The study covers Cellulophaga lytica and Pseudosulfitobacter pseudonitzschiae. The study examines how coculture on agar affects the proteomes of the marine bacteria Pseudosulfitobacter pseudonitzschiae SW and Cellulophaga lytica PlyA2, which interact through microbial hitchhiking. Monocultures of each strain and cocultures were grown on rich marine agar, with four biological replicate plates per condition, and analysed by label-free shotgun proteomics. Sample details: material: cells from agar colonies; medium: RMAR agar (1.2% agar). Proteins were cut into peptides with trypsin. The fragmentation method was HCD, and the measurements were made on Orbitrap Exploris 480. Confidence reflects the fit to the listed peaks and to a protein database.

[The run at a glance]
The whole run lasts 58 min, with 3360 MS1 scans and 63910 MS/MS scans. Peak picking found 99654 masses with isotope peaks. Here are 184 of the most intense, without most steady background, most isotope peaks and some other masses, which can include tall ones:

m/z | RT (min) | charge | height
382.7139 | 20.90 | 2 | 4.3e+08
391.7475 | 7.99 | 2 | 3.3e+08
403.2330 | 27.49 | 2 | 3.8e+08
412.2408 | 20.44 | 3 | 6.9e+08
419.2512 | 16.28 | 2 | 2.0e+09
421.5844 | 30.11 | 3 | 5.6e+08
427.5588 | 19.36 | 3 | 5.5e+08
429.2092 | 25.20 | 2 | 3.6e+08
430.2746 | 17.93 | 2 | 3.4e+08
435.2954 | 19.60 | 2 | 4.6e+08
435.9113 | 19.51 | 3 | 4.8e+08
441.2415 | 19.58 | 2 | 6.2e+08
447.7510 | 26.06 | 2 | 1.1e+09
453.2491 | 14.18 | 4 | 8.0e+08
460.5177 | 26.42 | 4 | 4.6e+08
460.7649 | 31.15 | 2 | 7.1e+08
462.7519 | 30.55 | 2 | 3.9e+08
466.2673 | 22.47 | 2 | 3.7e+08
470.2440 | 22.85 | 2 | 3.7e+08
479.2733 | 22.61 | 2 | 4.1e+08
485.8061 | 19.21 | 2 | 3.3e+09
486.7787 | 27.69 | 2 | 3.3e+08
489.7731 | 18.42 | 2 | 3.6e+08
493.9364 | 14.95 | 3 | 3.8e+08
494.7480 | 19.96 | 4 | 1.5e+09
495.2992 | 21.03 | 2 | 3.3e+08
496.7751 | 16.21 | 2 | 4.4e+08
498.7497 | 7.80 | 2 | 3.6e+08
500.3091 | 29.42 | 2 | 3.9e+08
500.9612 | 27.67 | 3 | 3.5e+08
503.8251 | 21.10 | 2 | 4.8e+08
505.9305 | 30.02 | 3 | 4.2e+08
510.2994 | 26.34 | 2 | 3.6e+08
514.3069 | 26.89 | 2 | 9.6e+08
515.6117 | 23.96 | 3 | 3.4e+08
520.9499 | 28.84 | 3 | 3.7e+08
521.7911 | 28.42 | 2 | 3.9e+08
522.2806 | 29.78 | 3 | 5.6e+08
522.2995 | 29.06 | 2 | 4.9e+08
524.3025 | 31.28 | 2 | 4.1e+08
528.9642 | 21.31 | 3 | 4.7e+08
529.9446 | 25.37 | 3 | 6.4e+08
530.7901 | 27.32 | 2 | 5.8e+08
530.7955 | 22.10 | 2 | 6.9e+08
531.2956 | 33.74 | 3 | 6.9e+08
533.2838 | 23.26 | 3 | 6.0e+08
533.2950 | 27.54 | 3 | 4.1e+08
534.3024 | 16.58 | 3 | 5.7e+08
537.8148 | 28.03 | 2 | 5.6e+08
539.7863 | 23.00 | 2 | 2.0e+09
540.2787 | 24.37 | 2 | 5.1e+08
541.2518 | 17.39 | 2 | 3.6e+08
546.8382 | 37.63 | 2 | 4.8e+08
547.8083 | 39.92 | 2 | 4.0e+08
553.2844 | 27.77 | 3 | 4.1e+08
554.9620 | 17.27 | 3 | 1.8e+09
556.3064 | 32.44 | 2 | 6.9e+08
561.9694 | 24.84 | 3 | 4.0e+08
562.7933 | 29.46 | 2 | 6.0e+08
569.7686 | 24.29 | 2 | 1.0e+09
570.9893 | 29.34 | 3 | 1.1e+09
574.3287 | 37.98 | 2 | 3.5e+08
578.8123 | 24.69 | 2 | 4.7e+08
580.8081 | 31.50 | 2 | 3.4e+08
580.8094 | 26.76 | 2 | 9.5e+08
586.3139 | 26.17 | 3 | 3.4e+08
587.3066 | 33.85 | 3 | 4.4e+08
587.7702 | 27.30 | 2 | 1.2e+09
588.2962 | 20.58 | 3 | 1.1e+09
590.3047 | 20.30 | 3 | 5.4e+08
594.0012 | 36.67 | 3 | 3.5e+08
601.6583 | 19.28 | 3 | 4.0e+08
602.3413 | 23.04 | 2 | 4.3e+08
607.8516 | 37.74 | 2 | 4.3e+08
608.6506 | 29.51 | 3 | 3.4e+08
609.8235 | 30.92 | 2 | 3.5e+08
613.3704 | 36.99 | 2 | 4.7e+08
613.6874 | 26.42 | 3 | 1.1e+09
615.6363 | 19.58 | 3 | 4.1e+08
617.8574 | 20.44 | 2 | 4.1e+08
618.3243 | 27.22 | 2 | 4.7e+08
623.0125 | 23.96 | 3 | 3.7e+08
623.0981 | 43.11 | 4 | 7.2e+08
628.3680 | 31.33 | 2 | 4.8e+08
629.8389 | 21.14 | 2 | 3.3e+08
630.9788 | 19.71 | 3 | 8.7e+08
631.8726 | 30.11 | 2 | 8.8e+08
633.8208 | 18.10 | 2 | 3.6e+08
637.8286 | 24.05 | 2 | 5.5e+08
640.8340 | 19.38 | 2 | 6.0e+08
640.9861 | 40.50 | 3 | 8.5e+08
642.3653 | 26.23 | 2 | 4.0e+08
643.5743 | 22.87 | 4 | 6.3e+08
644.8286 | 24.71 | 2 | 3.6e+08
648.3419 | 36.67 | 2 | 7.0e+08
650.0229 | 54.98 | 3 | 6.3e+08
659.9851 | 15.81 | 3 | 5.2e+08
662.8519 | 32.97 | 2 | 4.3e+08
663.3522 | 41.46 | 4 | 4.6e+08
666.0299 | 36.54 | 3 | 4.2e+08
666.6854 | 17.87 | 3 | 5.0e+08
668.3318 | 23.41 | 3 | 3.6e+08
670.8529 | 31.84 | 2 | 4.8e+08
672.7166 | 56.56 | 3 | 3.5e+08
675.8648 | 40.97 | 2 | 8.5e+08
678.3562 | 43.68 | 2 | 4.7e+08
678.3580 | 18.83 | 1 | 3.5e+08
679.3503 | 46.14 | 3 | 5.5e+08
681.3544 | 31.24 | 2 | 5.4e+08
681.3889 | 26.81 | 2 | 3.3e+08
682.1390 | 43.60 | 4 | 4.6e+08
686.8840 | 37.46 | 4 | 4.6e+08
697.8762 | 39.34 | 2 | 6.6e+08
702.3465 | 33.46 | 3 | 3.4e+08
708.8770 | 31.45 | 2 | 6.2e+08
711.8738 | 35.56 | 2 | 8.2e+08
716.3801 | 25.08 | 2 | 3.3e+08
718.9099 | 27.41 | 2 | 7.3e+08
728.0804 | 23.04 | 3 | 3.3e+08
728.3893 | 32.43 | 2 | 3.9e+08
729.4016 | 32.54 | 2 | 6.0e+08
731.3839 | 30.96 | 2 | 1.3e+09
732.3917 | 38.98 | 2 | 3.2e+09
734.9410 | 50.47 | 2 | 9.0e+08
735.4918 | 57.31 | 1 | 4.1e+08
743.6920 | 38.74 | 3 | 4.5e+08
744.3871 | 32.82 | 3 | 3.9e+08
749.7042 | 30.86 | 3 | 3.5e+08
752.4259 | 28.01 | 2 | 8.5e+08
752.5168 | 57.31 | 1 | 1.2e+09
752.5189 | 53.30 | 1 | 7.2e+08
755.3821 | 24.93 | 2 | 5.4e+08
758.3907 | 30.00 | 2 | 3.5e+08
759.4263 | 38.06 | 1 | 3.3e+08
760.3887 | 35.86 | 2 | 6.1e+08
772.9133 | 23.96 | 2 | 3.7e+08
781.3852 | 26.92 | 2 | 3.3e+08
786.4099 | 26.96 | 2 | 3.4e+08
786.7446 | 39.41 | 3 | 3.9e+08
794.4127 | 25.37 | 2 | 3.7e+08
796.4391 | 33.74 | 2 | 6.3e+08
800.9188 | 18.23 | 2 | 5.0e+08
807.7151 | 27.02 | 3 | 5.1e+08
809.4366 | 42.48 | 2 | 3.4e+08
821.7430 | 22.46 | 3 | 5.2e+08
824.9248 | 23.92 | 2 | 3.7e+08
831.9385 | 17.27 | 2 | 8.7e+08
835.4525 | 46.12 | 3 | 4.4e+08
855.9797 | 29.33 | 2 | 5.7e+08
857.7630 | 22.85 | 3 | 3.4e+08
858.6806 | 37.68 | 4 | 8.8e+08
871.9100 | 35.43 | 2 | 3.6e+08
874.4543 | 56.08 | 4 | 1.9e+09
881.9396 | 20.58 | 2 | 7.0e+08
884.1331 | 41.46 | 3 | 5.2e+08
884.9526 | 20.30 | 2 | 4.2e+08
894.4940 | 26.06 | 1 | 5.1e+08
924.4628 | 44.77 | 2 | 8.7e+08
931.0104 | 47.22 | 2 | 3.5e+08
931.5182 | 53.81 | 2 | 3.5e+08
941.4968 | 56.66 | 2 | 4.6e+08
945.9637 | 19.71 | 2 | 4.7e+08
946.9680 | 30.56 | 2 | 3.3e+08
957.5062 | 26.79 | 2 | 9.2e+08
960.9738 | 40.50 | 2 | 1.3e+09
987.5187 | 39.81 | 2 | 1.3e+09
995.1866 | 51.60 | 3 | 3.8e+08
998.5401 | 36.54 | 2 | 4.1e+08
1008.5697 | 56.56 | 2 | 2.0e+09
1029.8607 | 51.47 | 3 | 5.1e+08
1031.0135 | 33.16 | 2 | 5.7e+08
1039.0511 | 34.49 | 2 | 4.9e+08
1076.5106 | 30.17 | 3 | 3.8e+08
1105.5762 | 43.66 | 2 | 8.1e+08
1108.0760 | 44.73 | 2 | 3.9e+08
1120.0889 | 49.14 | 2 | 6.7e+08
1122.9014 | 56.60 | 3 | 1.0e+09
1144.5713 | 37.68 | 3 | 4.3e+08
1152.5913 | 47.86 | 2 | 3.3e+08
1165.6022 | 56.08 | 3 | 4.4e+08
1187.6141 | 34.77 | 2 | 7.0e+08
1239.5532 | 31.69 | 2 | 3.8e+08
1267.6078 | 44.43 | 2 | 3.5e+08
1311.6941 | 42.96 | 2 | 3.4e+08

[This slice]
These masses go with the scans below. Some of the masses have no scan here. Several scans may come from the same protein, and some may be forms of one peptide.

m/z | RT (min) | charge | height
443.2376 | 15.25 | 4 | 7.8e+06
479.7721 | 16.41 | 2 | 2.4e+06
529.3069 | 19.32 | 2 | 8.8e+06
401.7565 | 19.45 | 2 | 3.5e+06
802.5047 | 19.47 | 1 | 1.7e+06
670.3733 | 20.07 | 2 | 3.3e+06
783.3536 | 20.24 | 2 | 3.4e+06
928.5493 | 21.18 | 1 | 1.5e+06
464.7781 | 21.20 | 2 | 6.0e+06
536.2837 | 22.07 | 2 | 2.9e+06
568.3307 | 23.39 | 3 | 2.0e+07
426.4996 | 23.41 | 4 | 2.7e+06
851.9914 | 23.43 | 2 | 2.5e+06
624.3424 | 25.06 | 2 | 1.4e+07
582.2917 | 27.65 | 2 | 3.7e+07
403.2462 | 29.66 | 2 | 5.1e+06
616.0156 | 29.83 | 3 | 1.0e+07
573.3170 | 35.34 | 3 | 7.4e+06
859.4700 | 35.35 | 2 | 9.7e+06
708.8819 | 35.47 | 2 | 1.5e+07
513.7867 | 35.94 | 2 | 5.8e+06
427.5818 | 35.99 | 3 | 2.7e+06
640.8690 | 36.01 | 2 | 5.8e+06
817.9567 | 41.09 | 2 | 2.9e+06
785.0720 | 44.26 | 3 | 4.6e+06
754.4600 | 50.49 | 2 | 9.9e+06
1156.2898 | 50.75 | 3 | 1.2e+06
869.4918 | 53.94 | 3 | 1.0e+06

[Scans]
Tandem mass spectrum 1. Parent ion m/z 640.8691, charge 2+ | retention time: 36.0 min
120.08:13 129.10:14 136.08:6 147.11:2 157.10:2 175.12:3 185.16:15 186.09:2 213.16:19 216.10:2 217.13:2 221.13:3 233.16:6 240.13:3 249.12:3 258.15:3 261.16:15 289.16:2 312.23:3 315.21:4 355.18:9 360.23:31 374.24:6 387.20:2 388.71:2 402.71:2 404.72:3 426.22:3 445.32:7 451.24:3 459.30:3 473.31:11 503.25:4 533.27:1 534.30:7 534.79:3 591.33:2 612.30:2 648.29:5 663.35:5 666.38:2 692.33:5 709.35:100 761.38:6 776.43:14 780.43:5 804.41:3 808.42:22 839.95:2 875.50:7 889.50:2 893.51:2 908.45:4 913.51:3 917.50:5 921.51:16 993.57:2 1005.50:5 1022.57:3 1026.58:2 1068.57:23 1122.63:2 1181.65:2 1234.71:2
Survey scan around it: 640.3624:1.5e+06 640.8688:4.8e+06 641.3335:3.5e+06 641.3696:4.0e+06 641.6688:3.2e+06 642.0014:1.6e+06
Ion assignments:
175.12	y1
289.16	y2
426.22	y3
612.30	y4
709.35	y5
355.18	y5^2
808.42	y6
404.72	y6^2
921.51	y7
1068.57	y8
534.79	y8^2
1181.65	y9
591.33	y9^2
213.16	b2
360.23	b3
473.31	b4
692.33	y5-17
185.16	a2
445.32	a4
233.16	internal LF-28
261.16	internal LF
120.08	imm. F
Suggested sequence: VLFLVPWHNR - 99%
From: Glycerol-3-phosphate dehydrogenase (Celly_0790, F0RCE5)
Probable second peptide in the scan: YKDHLFLPFLDNTNGK [z=3] - y1 147.11, y5 533.27, y6 648.29, y7 761.38, b6 804.41, y8 908.45, y9 1005.50

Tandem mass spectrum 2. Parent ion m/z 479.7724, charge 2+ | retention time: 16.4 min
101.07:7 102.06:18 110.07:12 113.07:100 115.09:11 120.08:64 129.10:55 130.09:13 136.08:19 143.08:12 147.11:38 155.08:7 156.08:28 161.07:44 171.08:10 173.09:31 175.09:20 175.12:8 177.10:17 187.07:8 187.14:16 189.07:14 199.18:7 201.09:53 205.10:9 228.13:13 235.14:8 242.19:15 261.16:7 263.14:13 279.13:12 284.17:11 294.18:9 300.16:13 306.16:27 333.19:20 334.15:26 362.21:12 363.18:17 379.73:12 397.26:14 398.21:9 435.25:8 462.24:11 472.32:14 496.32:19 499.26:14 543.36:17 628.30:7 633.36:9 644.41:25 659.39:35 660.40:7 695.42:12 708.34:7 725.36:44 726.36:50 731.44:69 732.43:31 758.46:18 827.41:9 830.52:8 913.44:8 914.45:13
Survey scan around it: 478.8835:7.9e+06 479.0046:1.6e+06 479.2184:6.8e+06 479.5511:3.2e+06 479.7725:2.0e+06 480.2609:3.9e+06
Ion assignments:
156.08	y1
284.17	y2
397.26	y3
496.32	y4
659.39	y5
758.46	y6
379.73	y6^2
201.09	b2
300.16	b3
435.25	y7-18^2
173.09	a2
362.21	internal VYV
102.06	imm. E
110.07	imm. H
136.08	imm. Y
Suggested sequence: AEVYVLKH - 99%
From: Glycerol-3-phosphate dehydrogenase (Celly_0790, F0RCE5)

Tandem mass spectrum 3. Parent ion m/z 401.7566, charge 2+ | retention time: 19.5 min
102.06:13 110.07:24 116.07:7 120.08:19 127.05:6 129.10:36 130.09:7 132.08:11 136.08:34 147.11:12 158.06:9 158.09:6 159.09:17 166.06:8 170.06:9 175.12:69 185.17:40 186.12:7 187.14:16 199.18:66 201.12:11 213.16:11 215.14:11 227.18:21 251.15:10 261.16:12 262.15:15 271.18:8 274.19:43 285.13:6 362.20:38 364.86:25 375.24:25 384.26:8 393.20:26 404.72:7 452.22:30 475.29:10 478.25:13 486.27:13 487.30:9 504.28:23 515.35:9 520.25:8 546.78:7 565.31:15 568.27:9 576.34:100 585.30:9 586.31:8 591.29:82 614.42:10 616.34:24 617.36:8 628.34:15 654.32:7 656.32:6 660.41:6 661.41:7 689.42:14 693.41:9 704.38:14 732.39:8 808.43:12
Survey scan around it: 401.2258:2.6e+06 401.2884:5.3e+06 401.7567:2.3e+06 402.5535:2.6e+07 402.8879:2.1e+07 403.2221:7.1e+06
Ion assignments:
147.11	y1
261.16	y3
362.20	y4
475.29	y5
576.34	y6
689.42	y7
227.18	b2
129.10	y1-18
130.09	y1-17
186.12	y2-18
199.18	a2
Suggested sequence: LITITGGK - 95%
From: Glycerol-3-phosphate dehydrogenase (Celly_0790, F0RCE5)
Probable second peptide in the scan: LHFDKINYR [z=3] - y1 175.12, b2 251.15, y3 452.22, y4 565.31, y5 693.41, y6 808.43

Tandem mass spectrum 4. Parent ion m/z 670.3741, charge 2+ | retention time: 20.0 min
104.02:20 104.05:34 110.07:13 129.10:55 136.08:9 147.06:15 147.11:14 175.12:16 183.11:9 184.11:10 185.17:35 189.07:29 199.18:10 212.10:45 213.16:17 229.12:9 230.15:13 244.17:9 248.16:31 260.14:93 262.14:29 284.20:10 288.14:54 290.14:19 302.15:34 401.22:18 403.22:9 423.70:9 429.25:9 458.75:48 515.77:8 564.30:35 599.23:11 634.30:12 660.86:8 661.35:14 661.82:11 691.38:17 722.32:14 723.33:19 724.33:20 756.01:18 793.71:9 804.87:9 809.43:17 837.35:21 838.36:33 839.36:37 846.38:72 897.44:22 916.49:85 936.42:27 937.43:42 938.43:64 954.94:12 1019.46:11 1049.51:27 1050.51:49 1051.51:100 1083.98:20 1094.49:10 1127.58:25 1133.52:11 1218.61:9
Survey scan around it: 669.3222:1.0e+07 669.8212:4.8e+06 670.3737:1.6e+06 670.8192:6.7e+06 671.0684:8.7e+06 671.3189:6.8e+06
Ion assignments:
147.11	y1
244.17	y2
429.25	y4
691.38	y6
916.49	y8
458.75	y8^2
515.77	y9^2
1127.58	y10
564.30	y10^2
213.16	b2
129.10	y1-18
185.17	a2
136.08	imm. Y
Suggested sequence: IVPNPQYVANPK - 99%
From: D-alanyl-D-alanine dipeptidase (Celly_2590, F0RIR3)

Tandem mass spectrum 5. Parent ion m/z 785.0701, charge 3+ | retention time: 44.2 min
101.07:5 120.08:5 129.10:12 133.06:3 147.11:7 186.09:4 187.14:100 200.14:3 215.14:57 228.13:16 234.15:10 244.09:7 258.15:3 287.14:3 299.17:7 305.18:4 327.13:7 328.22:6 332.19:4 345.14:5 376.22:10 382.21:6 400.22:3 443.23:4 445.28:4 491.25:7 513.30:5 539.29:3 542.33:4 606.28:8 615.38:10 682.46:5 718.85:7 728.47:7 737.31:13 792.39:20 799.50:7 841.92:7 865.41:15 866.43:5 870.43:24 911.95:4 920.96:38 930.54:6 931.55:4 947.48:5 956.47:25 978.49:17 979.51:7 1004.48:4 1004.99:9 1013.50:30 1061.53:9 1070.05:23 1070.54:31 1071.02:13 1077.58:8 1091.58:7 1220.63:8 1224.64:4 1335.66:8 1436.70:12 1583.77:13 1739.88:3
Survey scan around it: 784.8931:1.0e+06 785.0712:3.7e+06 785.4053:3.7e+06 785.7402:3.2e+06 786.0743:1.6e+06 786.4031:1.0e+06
Ion assignments:
147.11	y1
234.15	y2
305.18	y3
376.22	y4
491.25	y5
606.28	y6
737.31	y7
865.41	y8
978.49	y9
1091.58	y10
1220.63	y11
1335.66	y12
1436.70	y13
718.85	y13^2
1583.77	y14
792.39	y14^2
841.92	y15^2
1739.88	y16
870.43	y16^2
920.96	y17^2
956.47	y18^2
1013.50	y19^2
1070.05	y20^2
215.14	b2
328.22	b3
513.30	b5
129.10	y1-18
911.95	y17-18^2
947.48	y18-18^2
1004.48	y19-18^2
1004.99	y19-17^2
1061.53	y20-17^2
187.14	a2
186.09	internal NA
200.14	internal IN-28
228.13	internal IN
258.15	internal TGV
287.14	internal NAT
299.17	internal INA
345.14	internal DAAS
400.22	internal INAT
120.08	imm. F
Suggested sequence: TIINATGVFTDEILKMDDAASK - 99%
From: Glycerol-3-phosphate dehydrogenase (Celly_0790, F0RCE5)

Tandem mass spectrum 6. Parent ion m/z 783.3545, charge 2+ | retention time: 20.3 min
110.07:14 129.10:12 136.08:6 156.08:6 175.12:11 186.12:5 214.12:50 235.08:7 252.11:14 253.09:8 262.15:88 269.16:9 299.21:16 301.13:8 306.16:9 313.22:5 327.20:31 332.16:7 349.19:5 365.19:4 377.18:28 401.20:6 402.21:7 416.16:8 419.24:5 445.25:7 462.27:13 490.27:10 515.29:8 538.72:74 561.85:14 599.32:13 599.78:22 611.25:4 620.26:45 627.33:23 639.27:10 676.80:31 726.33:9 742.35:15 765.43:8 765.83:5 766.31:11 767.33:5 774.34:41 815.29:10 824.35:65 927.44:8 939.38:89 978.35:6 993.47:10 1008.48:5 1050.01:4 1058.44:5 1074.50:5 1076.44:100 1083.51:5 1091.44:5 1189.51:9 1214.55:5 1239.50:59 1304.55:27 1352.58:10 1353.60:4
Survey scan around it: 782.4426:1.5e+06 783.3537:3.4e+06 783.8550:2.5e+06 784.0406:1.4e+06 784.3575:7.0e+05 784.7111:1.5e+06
Ion assignments:
175.12	y1
262.15	y2
377.18	y3
639.27	y5
767.33	y6
824.35	y7
939.38	y8
1076.44	y9
538.72	y9^2
1239.50	y10
620.26	y10^2
1352.58	y11
676.80	y11^2
726.33	y12^2
214.12	b3
327.20	b4
490.27	b5
627.33	b6
742.35	b7
1074.50	b10
1304.55	b12
611.25	y10-18^2
186.12	a3
299.21	a4
462.27	a5
253.09	internal HD
301.13	internal YH
416.16	internal YHD
110.07	imm. H
136.08	imm. Y
Suggested sequence: GGVLYHDGQFDDSR - 99%
From: Glycerol-3-phosphate dehydrogenase (Celly_0790, F0RCE5)

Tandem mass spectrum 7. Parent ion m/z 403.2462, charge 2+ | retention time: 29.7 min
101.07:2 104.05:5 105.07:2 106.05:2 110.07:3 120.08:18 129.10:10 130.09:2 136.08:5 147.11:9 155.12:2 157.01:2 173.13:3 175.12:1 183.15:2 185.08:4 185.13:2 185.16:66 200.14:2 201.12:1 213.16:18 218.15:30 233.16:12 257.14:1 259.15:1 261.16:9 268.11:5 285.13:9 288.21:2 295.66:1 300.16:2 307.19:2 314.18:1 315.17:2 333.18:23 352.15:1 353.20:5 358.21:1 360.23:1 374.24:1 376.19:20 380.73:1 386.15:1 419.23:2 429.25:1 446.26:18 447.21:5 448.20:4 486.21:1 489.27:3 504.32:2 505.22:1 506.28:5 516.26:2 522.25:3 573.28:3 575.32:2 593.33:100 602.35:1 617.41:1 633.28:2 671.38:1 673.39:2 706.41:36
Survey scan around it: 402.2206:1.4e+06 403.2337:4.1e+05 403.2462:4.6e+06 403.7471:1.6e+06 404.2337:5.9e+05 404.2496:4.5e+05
Ion assignments:
147.11	y1
218.15	y2
333.18	y3
446.26	y4
593.33	y5
706.41	y6
213.16	b2
360.23	b3
129.10	y1-18
130.09	y1-17
200.14	y2-18
201.12	y2-17
315.17	y3-18
575.32	y5-18
185.16	a2
233.16	internal LF-28
261.16	internal LF
300.16	internal LDA
374.24	internal LFL
376.19	internal FLD
489.27	internal LFLD
120.08	imm. F
Suggested sequence: VLFLDAK - 99%
From: Glycerol-3-phosphate dehydrogenase (Celly_0790, F0RCE5)

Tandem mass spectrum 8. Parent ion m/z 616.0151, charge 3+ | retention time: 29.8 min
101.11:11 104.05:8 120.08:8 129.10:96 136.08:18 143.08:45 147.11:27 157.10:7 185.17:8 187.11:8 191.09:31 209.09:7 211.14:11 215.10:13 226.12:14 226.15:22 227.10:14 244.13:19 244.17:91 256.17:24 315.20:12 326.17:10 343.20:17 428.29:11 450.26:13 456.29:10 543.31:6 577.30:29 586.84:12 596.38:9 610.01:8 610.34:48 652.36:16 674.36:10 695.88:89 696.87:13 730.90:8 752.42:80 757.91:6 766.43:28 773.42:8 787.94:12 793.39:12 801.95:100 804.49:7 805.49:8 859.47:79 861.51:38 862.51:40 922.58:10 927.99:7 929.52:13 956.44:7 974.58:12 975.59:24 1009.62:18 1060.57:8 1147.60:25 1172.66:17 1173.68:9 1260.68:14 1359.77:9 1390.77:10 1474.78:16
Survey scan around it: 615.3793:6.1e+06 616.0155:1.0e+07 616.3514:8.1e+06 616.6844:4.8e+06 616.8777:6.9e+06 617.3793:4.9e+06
Ion assignments:
147.11	y1
244.17	y2
315.20	y3
596.38	y6
922.58	y9
1009.62	y10
1172.66	y11
586.84	y11^2
652.36	y12^2
1390.77	y13
695.88	y13^2
752.42	y14^2
859.47	y16^2
244.13	b2
343.20	b3
456.29	b4
543.31	b5
674.36	b6
730.90	b13^2
766.43	b14^2
801.95	b15^2
129.10	y1-18
226.15	y2-18
226.12	b2-18
227.10	b2-17
326.17	b3-17
757.91	b14-17^2
101.11	a1
428.29	a4
610.01	parent-18^3
610.34	parent-17^3
143.08	internal AA
187.11	internal DV-28
211.14	internal PL
215.10	internal DV
256.17	internal LAA
104.05	imm. M
136.08	imm. Y
Suggested sequence: KDVLSMYSGLRPLAAPK - 99%
From: Glycerol-3-phosphate dehydrogenase (Celly_0790, F0RCE5)

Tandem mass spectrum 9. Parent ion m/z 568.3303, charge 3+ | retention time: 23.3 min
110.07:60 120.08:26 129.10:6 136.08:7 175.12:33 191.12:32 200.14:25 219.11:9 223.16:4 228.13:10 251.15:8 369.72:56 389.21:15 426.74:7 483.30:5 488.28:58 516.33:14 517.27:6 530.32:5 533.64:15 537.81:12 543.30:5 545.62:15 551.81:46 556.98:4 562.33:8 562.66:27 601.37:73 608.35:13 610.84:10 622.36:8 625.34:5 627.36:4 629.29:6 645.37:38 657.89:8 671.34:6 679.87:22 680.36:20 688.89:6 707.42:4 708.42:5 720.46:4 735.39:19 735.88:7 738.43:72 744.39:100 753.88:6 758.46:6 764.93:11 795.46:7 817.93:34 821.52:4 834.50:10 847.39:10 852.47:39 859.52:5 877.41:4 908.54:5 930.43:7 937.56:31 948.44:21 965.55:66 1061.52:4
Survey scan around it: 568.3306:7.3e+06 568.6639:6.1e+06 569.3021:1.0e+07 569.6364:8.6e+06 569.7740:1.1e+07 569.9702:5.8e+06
Ion assignments:
175.12	y1
389.21	y3
488.28	y4
601.37	y5
738.43	y6
369.72	y6^2
908.54	y8
610.84	y11^2
688.89	y12^2
530.32	y14^3
228.13	b2
483.30	b4
795.46	b7
852.47	b8
426.74	b8^2
965.55	b9
551.81	b10^2
608.35	b11^2
657.89	b12^2
707.42	b13^2
764.93	b14^2
543.30	b10-17^2
200.14	a2
937.56	a9
562.66	parent-17^3
223.16	internal IH-28
251.15	internal IH
110.07	imm. H
Suggested sequence: NLVRPSQGIHLVVDR - 99%
From: Glycerol-3-phosphate dehydrogenase (Celly_0790, F0RCE5)
Probable second peptide in the scan: AFEDRLDTIENVRK [z=3] - b2 219.11, y4 516.33, y5 645.37, y6 758.46, b7 847.39, b8 948.44, b9 1061.52

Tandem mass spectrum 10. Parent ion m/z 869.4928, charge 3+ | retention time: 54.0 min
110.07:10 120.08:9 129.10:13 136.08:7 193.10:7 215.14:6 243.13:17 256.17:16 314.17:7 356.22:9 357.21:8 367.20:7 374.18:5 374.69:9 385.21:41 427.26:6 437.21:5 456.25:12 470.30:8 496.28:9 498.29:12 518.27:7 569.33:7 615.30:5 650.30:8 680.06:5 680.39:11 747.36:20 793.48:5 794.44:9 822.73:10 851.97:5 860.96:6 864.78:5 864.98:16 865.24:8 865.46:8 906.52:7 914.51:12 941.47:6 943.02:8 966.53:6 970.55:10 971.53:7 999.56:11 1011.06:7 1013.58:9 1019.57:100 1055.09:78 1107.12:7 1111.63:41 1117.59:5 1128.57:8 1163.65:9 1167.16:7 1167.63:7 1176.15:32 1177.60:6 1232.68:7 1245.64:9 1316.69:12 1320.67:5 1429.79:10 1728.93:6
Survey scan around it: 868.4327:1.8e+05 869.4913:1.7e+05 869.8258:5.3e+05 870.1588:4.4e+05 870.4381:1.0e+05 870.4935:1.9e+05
Ion assignments:
518.27	y4
1245.64	y10
1316.69	y11
1429.79	y12
1728.93	y15
864.98	y15^2
914.51	y16^2
1019.57	y18^2
1055.09	y19^2
1111.63	y20^2
1176.15	y21^2
1232.68	y22^2
256.17	b3
385.21	b4
498.29	b5
569.33	b6
129.10	y1-18
615.30	y5-18
1011.06	y18-17^2
1167.16	y21-18^2
1167.63	y21-17^2
367.20	b4-18
357.21	a4
470.30	a5
215.14	internal IE-28
243.13	internal IE
314.17	internal AIE
356.22	internal IEI
427.26	internal AIEI
496.28	internal PLVAD
Suggested sequence: AAIEIAPLVADIIAKELNKDNAWK - 90%
From: Glycerol-3-phosphate dehydrogenase (Celly_0790, F0RCE5)

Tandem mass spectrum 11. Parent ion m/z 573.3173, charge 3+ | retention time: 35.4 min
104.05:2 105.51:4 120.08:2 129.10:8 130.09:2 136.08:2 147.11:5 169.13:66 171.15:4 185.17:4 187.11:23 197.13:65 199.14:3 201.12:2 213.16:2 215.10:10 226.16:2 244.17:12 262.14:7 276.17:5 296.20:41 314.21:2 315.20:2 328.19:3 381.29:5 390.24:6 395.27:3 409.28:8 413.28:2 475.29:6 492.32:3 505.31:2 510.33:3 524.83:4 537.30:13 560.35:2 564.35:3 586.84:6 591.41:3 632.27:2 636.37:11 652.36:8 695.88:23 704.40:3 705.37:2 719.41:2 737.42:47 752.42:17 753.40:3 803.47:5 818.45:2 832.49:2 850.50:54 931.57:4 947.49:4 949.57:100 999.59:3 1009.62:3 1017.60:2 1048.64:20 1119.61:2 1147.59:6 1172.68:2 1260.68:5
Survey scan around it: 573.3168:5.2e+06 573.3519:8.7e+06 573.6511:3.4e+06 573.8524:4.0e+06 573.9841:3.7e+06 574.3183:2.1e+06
Against scan 8, the neutral mass is about 128.09 Da lighter. Recurring here: scan 8's y2, y3, y10, y11, y11^2, y12^2, y13^2 and y14^2. Moved by the same mass: scan 8's b3 to 215.10 (b2 here), b4 to 328.19 (b3 here).
Ion assignments:
147.11	y1
244.17	y2
315.20	y3
1009.62	y10
505.31	y10^2
1172.68	y11
586.84	y11^2
652.36	y12^2
695.88	y13^2
752.42	y14^2
215.10	b2
328.19	b3
129.10	y1-18
130.09	y1-17
226.16	y2-18
187.11	a2
104.05	imm. M
136.08	imm. Y
Suggested sequence: DVLSMYSGLRPLAAPK - 99%
From: Glycerol-3-phosphate dehydrogenase (Celly_0790, F0RCE5)

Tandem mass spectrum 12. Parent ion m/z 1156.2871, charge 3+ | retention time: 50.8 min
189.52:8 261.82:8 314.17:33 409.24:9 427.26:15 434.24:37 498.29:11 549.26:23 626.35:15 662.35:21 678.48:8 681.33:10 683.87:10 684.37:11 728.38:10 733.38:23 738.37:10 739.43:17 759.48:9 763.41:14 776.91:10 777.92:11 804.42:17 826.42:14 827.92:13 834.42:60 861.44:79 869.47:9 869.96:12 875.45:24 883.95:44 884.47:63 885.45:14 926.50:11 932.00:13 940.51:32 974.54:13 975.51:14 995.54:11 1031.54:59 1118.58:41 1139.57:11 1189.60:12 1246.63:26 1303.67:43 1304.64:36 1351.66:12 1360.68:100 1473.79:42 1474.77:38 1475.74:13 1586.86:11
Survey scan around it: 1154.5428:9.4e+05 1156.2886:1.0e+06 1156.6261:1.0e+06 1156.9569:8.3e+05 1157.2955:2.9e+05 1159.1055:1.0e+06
Ion assignments:
434.24	y4
549.26	y5
662.35	y6
733.38	y7
804.42	y8
861.44	y9
974.54	y10
1031.54	y11
1118.58	y12
1189.60	y13
1246.63	y14
1303.67	y15
1360.68	y16
1473.79	y17
1586.86	y18
314.17	b3
427.26	b4
498.29	b5
626.35	b6
739.43	b7
995.54	b9
683.87	b12^2
776.91	b13^2
834.42	b14^2
883.95	b15^2
940.51	b16^2
728.38	y17-18^2
409.24	b4-18
875.45	b15-17^2
932.00	b16-17^2
684.37	b12^2+i
Suggested sequence: EALIAQLQQEKNWDVLIIGGGASGLGAALDSATR as its M+1 isotope - 99%
From: Glycerol-3-phosphate dehydrogenase (Celly_0790, F0RCE5)

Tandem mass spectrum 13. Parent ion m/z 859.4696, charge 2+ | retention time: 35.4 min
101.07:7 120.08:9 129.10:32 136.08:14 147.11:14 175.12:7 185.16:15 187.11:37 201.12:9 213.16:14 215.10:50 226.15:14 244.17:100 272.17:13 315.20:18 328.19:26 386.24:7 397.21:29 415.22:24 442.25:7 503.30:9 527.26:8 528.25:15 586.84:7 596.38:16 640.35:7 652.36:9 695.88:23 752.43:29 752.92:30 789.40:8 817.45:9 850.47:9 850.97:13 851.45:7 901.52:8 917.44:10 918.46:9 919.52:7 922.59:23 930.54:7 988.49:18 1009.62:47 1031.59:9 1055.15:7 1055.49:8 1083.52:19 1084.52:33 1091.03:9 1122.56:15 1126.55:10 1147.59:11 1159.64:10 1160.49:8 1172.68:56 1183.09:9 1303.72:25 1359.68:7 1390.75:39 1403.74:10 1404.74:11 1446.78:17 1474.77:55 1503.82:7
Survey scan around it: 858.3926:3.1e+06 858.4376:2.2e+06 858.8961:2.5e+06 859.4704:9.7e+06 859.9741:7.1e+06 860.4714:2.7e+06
Same neutral mass as scan 11, at another charge and at about the same time. Shared peaks include that scan's y2, y3, y10, y11, y11^2, y12^2, y13^2 and y14^2.
Ion assignments:
147.11	y1
244.17	y2
315.20	y3
386.24	y4
596.38	y6
922.59	y9
1009.62	y10
1172.68	y11
586.84	y11^2
1303.72	y12
652.36	y12^2
1390.75	y13
695.88	y13^2
1503.82	y14
752.43	y14^2
215.10	b2
328.19	b3
415.22	b4
1122.56	b10
1403.74	b13
1474.77	b14
129.10	y1-18
226.15	y2-18
397.21	b4-18
528.25	b5-18
187.11	a2
1446.78	a14
850.47	parent-18^2
185.16	internal VL-28
201.12	internal LS
213.16	internal VL
136.08	imm. Y
752.92	y14^2+i
850.97	parent-18^2+i
1404.74	b13+i
Suggested sequence: DVLSMYSGLRPLAAPK - 99%
From: Glycerol-3-phosphate dehydrogenase (Celly_0790, F0RCE5)

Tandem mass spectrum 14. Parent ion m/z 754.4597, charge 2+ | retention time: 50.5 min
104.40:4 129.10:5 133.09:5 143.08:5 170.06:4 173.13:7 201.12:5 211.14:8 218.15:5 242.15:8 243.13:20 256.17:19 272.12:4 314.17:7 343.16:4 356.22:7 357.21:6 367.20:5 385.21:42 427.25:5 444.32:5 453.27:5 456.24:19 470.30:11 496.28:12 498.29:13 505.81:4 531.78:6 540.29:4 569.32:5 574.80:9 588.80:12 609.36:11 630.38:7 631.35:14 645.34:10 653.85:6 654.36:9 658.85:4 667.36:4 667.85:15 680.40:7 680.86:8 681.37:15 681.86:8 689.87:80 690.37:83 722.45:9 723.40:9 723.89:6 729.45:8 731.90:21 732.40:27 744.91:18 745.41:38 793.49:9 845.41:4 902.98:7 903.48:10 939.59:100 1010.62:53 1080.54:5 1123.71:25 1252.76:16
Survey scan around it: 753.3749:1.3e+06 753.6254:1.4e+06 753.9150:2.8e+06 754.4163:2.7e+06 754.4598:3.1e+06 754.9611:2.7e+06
Relative to scan 10, this peptide measures about 1098.55 Da lighter. Shared peaks include that scan's b3, b4, b5 and b6. Shifted by that mass, divided by the ion's charge: scan 10's y15 to 630.38 (y6 here), y18^2 to 470.30 (y9^2 here), y19^2 to 505.81 (y10^2 here).
Ion assignments:
218.15	y2
444.32	y4
630.38	y6
729.45	y7
939.59	y9
470.30	y9^2
1010.62	y10
505.81	y10^2
1123.71	y11
1252.76	y12
143.08	b2
256.17	b3
385.21	b4
498.29	b5
569.32	b6
129.10	y1-18
201.12	y2-17
367.20	b4-18
357.21	a4
314.17	internal AIE
356.22	internal IEI
427.25	internal AIEI
496.28	internal PLVAD
609.36	internal PLVADI
Suggested sequence: AAIEIAPLVADIIAK - 99%
From: Glycerol-3-phosphate dehydrogenase (Celly_0790, F0RCE5)

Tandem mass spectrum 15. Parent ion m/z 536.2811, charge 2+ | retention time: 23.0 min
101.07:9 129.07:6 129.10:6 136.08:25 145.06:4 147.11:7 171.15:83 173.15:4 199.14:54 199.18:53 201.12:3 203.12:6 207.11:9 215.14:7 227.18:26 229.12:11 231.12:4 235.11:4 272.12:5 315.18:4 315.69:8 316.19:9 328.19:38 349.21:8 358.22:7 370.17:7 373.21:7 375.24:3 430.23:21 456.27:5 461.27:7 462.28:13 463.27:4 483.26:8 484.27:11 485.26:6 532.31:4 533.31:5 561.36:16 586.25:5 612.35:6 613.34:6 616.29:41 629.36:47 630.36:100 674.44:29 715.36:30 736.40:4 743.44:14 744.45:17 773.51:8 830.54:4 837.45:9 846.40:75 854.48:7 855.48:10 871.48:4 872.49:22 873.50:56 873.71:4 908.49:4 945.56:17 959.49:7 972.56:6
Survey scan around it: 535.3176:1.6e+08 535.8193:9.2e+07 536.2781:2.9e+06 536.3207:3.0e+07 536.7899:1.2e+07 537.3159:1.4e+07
Ion assignments:
147.11	y1
736.40	y6
837.45	y7
908.49	y8
235.11	b2
129.10	y1-18
207.11	a2
136.08	imm. Y
Suggested sequence: YATTNNFLK - 50%; alternatively anything else - 50%
From: D-alanyl-D-alanine dipeptidase (Celly_2590, F0RIR3), if the peptide is right
Probable second peptide in the scan: VVEIPASNLK [z=2] - b2 199.14, b3 328.19, y4 461.27, y5 532.31, y6 629.36

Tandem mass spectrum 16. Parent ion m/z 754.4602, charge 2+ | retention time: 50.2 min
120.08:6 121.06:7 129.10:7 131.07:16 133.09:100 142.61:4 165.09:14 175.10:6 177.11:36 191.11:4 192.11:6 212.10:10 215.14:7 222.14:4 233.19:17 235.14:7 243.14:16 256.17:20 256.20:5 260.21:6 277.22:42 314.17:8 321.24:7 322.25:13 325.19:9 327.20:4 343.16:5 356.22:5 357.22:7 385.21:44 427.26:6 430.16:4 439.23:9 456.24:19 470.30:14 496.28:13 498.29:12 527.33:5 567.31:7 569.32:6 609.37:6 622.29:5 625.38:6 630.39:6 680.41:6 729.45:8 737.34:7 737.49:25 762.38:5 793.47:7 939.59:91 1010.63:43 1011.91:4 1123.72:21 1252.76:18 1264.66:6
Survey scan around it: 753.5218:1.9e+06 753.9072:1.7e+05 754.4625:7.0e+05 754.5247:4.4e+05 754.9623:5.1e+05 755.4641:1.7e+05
Same precursor as scan 14 and at about the same time. Recurring here: that scan's b6, y6, y7, y9, y9^2, y10, y11 and y12.
Ion assignments:
630.39	y6
729.45	y7
939.59	y9
470.30	y9^2
1010.63	y10
1123.72	y11
1252.76	y12
256.17	b3
385.21	b4
498.29	b5
569.32	b6
129.10	y1-18
356.22	y7-18^2
314.17	internal AIE
427.26	internal AIEI
496.28	internal PLVAD
Suggested sequence: AAIEIAPLVADIIAK - 90%
From: Glycerol-3-phosphate dehydrogenase (Celly_0790, F0RCE5)

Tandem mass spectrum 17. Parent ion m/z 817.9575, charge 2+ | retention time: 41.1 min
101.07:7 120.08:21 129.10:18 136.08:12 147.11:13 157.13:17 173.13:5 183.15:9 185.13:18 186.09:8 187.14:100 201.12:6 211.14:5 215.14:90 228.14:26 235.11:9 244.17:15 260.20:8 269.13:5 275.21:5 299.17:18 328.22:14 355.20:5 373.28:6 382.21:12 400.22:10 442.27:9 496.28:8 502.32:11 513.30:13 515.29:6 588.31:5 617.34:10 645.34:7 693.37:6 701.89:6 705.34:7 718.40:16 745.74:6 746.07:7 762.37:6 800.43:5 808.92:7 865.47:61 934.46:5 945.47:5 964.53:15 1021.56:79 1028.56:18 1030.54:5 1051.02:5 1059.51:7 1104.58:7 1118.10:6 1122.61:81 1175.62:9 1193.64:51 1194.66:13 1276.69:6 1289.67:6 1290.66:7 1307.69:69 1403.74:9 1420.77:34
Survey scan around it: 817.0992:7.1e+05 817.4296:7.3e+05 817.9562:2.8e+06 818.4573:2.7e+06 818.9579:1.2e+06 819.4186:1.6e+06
Relative to scan 5, the neutral mass is about 718.29 Da lighter. The peaks in common include that scan's b2, b3, b5 and y1. Shifted by that mass: scan 5's y9 to 260.20 (y2 here), y13 to 718.40 (y6 here), y14 to 865.47 (y7 here).
Ion assignments:
147.11	y1
260.20	y2
373.28	y3
502.32	y4
718.40	y6
865.47	y7
964.53	y8
1021.56	y9
1122.61	y10
1193.64	y11
1307.69	y12
1420.77	y13
215.14	b2
328.22	b3
442.27	b4
513.30	b5
129.10	y1-18
1104.58	y10-18
1175.62	y11-18
588.31	y11-18^2
1289.67	y12-18
1290.66	y12-17
645.34	y12-18^2
1403.74	y13-17
701.89	y13-18^2
496.28	b5-17
187.14	a2
186.09	internal NA
228.14	internal IN
299.17	internal INA
400.22	internal INAT
120.08	imm. F
Suggested sequence: TIINATGVFTDEILK - 99%
From: Glycerol-3-phosphate dehydrogenase (Celly_0790, F0RCE5)

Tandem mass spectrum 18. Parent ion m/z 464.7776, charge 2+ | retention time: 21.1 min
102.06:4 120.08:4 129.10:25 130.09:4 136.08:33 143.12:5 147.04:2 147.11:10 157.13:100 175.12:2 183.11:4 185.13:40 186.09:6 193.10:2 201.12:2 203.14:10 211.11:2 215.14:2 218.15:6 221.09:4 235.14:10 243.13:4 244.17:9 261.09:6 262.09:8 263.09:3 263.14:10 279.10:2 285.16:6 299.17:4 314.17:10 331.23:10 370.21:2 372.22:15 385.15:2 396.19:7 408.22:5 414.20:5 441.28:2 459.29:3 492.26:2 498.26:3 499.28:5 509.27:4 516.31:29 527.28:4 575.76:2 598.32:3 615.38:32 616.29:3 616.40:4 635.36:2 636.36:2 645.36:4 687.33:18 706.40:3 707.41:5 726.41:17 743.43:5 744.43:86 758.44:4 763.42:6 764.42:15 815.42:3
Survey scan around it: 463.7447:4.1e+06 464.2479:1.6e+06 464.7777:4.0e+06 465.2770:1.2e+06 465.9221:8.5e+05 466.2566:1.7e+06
Ion assignments:
147.11	y1
218.15	y2
331.23	y3
459.29	y4
516.31	y5
615.38	y6
744.43	y7
185.13	b2
314.17	b3
598.32	b6
129.10	y1-18
130.09	y1-17
201.12	y2-17
441.28	y4-18
726.41	y7-18
157.13	a2
186.09	internal GQ
215.14	internal IE-28
243.13	internal IE
285.16	internal VGQ
370.21	internal GQLA
414.20	internal EVGQ
102.06	imm. E
Suggested sequence: AIEVGQLAK - 99%
From: Glycerol-3-phosphate dehydrogenase (Celly_0790, F0RCE5)

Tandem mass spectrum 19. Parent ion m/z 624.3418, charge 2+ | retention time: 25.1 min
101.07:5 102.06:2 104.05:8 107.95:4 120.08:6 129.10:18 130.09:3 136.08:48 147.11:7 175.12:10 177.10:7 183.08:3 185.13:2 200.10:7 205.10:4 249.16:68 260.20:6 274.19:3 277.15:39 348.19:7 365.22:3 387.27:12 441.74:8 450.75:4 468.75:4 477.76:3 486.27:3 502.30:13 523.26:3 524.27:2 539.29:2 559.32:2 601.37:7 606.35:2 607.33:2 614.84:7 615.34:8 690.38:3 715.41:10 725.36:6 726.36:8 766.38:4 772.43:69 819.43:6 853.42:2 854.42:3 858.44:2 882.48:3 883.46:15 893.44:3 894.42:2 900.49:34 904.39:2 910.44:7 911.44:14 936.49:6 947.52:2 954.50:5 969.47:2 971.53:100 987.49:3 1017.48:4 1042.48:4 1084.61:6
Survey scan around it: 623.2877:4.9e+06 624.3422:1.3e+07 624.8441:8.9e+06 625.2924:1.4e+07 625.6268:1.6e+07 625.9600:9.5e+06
Ion assignments:
175.12	y1
274.19	y2
387.27	y3
502.30	y4
601.37	y5
715.41	y6
772.43	y7
900.49	y8
450.75	y8^2
971.53	y9
486.27	y9^2
1084.61	y10
277.15	b2
348.19	b3
882.48	y8-18
883.46	y8-17
441.74	y8-18^2
954.50	y9-17
477.76	y9-17^2
249.16	a2
615.34	parent-18^2
185.13	internal LA
200.10	internal AQ
101.07	imm. Q
136.08	imm. Y
Suggested sequence: YLAQGNVDLVR - 99%
From: Glycerol-3-phosphate dehydrogenase (Celly_0790, F0RCE5)
Probable second peptide in the scan: GFMGQTTSFNR [z=2] - b2 205.10, y4 523.26, y6 725.36, y7 853.42, y8 910.44

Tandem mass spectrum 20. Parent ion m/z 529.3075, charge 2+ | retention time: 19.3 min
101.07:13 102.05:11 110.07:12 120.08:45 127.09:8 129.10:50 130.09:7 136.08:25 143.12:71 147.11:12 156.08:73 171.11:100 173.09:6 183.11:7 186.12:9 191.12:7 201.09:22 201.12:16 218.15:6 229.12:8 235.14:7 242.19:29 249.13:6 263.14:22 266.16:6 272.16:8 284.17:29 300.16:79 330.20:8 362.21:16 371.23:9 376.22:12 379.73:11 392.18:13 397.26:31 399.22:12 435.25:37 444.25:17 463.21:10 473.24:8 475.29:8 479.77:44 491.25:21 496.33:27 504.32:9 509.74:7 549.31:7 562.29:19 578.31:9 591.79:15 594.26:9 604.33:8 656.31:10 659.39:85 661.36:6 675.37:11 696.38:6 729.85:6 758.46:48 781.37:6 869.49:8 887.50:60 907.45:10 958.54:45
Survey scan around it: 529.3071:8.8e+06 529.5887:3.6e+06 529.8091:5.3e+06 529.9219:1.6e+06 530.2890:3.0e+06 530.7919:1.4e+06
Against scan 2, the neutral mass is about 99.07 Da heavier. Shared peaks include scan 2's y1, y2, y3, y4, y5, y6 and y6^2. Moved by the same mass: that scan's b2 to 300.16 (b3 here), b3 to 399.22 (b4 here).
Ion assignments:
156.08	y1
284.17	y2
397.26	y3
496.33	y4
659.39	y5
330.20	y5^2
758.46	y6
379.73	y6^2
887.50	y7
444.25	y7^2
958.54	y8
479.77	y8^2
171.11	b2
300.16	b3
399.22	b4
562.29	b5
661.36	b6
266.16	y2-18
869.49	y7-18
435.25	y7-18^2
143.12	a2
272.16	a3
371.23	a4
173.09	internal AE-28
201.09	internal AE
201.12	internal EV-28
229.12	internal EV
235.14	internal VY-28
242.19	internal LK
263.14	internal VY
362.21	internal VYV
376.22	internal YVL
392.18	internal EVY
475.29	internal VYVL
491.25	internal EVYV
504.32	internal YVLK
102.05	imm. E
110.07	imm. H
136.08	imm. Y
Suggested sequence: VAEVYVLKH - 99%
From: Glycerol-3-phosphate dehydrogenase (Celly_0790, F0RCE5)

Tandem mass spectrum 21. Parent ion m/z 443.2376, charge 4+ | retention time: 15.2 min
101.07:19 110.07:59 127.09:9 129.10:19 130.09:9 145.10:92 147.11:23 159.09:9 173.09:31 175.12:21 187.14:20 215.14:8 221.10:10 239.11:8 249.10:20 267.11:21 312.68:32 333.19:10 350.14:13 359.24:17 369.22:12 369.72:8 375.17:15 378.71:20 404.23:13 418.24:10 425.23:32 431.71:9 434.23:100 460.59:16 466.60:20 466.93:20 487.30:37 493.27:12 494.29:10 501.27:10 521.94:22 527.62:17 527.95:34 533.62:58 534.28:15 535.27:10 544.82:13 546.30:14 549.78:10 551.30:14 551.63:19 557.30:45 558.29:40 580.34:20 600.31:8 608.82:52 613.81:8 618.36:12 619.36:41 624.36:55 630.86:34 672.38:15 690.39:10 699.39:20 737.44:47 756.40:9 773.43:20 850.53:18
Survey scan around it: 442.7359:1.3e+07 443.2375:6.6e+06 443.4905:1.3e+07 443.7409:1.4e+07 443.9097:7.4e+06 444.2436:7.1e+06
Ion assignments: -
Suggested sequence: none found

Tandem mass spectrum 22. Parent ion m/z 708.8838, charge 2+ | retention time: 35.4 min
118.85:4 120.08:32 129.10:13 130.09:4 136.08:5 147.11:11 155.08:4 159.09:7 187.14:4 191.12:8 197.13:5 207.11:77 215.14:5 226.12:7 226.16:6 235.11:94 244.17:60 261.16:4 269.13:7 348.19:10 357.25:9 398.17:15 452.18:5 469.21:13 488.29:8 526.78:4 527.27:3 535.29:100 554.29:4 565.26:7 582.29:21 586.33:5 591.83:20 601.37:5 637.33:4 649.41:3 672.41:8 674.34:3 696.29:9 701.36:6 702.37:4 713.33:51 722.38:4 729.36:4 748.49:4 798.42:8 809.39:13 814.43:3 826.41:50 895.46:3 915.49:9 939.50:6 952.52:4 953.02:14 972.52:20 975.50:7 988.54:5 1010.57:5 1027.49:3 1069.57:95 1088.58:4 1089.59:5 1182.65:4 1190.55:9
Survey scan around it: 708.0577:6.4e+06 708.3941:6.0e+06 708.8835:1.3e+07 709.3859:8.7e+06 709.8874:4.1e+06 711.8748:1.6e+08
Ion assignments:
147.11	y1
244.17	y2
357.25	y3
488.29	y4
601.37	y5
672.41	y6
915.49	y8
972.52	y9
1069.57	y10
535.29	y10^2
1182.65	y11
591.83	y11^2
235.11	b2
348.19	b3
129.10	y1-18
130.09	y1-17
226.16	y2-18
526.78	y10-17^2
207.11	a2
155.08	internal PG
261.16	internal FL
269.13	internal PGN
398.17	internal PGNE
469.21	internal PGNEA
582.29	internal PGNEAI
120.08	imm. F
Suggested sequence: SFLPGNEAIMIPK - 99%
From: Glycerol-3-phosphate dehydrogenase (Celly_0790, F0RCE5)

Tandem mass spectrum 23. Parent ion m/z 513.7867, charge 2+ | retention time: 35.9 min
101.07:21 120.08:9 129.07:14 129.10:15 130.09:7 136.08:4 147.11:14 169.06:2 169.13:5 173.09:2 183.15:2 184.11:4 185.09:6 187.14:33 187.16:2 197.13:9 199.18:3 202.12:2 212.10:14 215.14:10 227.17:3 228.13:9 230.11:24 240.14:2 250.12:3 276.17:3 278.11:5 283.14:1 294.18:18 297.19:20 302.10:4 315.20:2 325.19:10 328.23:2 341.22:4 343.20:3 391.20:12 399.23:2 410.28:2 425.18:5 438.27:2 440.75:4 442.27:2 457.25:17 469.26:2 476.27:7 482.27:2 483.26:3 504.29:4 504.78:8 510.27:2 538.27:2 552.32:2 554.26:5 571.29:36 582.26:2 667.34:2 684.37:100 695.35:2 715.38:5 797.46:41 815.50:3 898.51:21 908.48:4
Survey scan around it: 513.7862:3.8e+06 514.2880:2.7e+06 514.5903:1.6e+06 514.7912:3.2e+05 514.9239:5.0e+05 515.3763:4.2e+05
Ion assignments:
147.11	y1
294.18	y2
457.25	y3
571.29	y4
684.37	y5
797.46	y6
399.23	y6^2
898.51	y7
129.07	b2
230.11	b3
343.20	b4
129.10	y1-18
130.09	y1-17
276.17	y2-18
554.26	y4-17
667.34	y5-17
440.75	y7-18^2
476.27	y8-18^2
212.10	b3-18
325.19	b4-18
438.27	b5-18
552.32	b6-18
715.38	b7-18
101.07	a2
202.12	a3
315.20	a4
504.78	parent-18^2
173.09	internal AT
187.14	internal TL-28
197.13	internal TL-18
199.18	internal LL-28
215.14	internal TL
227.17	internal LL
228.13	internal LN
250.12	internal NY-28
278.11	internal NY
328.23	internal TLL
341.22	internal LLN
391.20	internal LNY
425.18	internal NYF
442.27	internal TLLN
504.29	internal LLNY
538.27	internal LNYF
120.08	imm. F
136.08	imm. Y
Suggested sequence: GATLLNYFK - 99%
From: Glycerol-3-phosphate dehydrogenase (Celly_0790, F0RCE5)

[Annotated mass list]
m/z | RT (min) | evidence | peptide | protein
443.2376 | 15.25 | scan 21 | unlabelled | -
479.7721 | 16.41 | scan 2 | AEVYVLKH | Glycerol-3-phosphate dehydrogenase (F0RCE5)
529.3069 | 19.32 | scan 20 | VAEVYVLKH | Glycerol-3-phosphate dehydrogenase (F0RCE5)
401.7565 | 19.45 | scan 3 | LITITGGK | Glycerol-3-phosphate dehydrogenase (F0RCE5)
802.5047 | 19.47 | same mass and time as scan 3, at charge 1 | LITITGGK | Glycerol-3-phosphate dehydrogenase (F0RCE5)
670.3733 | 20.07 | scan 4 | IVPNPQYVANPK | D-alanyl-D-alanine dipeptidase (F0RIR3)
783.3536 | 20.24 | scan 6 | GGVLYHDGQFDDSR | Glycerol-3-phosphate dehydrogenase (F0RCE5)
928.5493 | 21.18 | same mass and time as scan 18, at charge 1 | AIEVGQLAK | Glycerol-3-phosphate dehydrogenase (F0RCE5)
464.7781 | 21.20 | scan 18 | AIEVGQLAK | Glycerol-3-phosphate dehydrogenase (F0RCE5)
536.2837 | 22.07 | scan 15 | YATTNNFLK (only a guess) | D-alanyl-D-alanine dipeptidase (F0RIR3), if the peptide is right
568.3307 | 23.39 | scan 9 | NLVRPSQGIHLVVDR | Glycerol-3-phosphate dehydrogenase (F0RCE5)
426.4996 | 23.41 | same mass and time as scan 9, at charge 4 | NLVRPSQGIHLVVDR | Glycerol-3-phosphate dehydrogenase (F0RCE5)
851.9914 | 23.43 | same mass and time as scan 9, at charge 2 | NLVRPSQGIHLVVDR | Glycerol-3-phosphate dehydrogenase (F0RCE5)
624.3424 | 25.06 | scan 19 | YLAQGNVDLVR | Glycerol-3-phosphate dehydrogenase (F0RCE5)
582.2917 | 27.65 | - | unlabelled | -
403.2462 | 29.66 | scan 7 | VLFLDAK | Glycerol-3-phosphate dehydrogenase (F0RCE5)
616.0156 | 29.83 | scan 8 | KDVLSMYSGLRPLAAPK | Glycerol-3-phosphate dehydrogenase (F0RCE5)
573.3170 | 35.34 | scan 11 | DVLSMYSGLRPLAAPK | Glycerol-3-phosphate dehydrogenase (F0RCE5)
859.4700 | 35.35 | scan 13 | DVLSMYSGLRPLAAPK | Glycerol-3-phosphate dehydrogenase (F0RCE5)
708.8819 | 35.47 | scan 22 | SFLPGNEAIMIPK | Glycerol-3-phosphate dehydrogenase (F0RCE5)
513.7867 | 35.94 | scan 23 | GATLLNYFK | Glycerol-3-phosphate dehydrogenase (F0RCE5)
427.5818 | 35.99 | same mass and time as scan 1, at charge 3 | VLFLVPWHNR | Glycerol-3-phosphate dehydrogenase (F0RCE5)
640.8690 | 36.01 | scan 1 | VLFLVPWHNR | Glycerol-3-phosphate dehydrogenase (F0RCE5)
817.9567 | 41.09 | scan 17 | TIINATGVFTDEILK | Glycerol-3-phosphate dehydrogenase (F0RCE5)
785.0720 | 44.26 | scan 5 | TIINATGVFTDEILKMDDAASK | Glycerol-3-phosphate dehydrogenase (F0RCE5)
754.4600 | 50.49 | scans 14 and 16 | AAIEIAPLVADIIAK | Glycerol-3-phosphate dehydrogenase (F0RCE5)
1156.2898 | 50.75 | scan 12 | EALIAQLQQEKNWDVLIIGGGASGLGAALDSATR as its M+1 isotope | Glycerol-3-phosphate dehydrogenase (F0RCE5)
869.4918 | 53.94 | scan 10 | AAIEIAPLVADIIAKELNKDNAWK | Glycerol-3-phosphate dehydrogenase (F0RCE5)

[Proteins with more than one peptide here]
- Scans 1, 2, 3, 5, 6, 7, 8, 9, 10, 11, 12, 13, 14, 16, 17, 18, 19, 20, 22 and 23: 18 peptides of Glycerol-3-phosphate dehydrogenase (Celly_0790, F0RCE5). These scans cover residues 9-42, 72-82, 158-171, 184-192, 224-273, 279-288, 330-346, 368-375, 390-398, 478-508 and 518-526 of its 526 residues.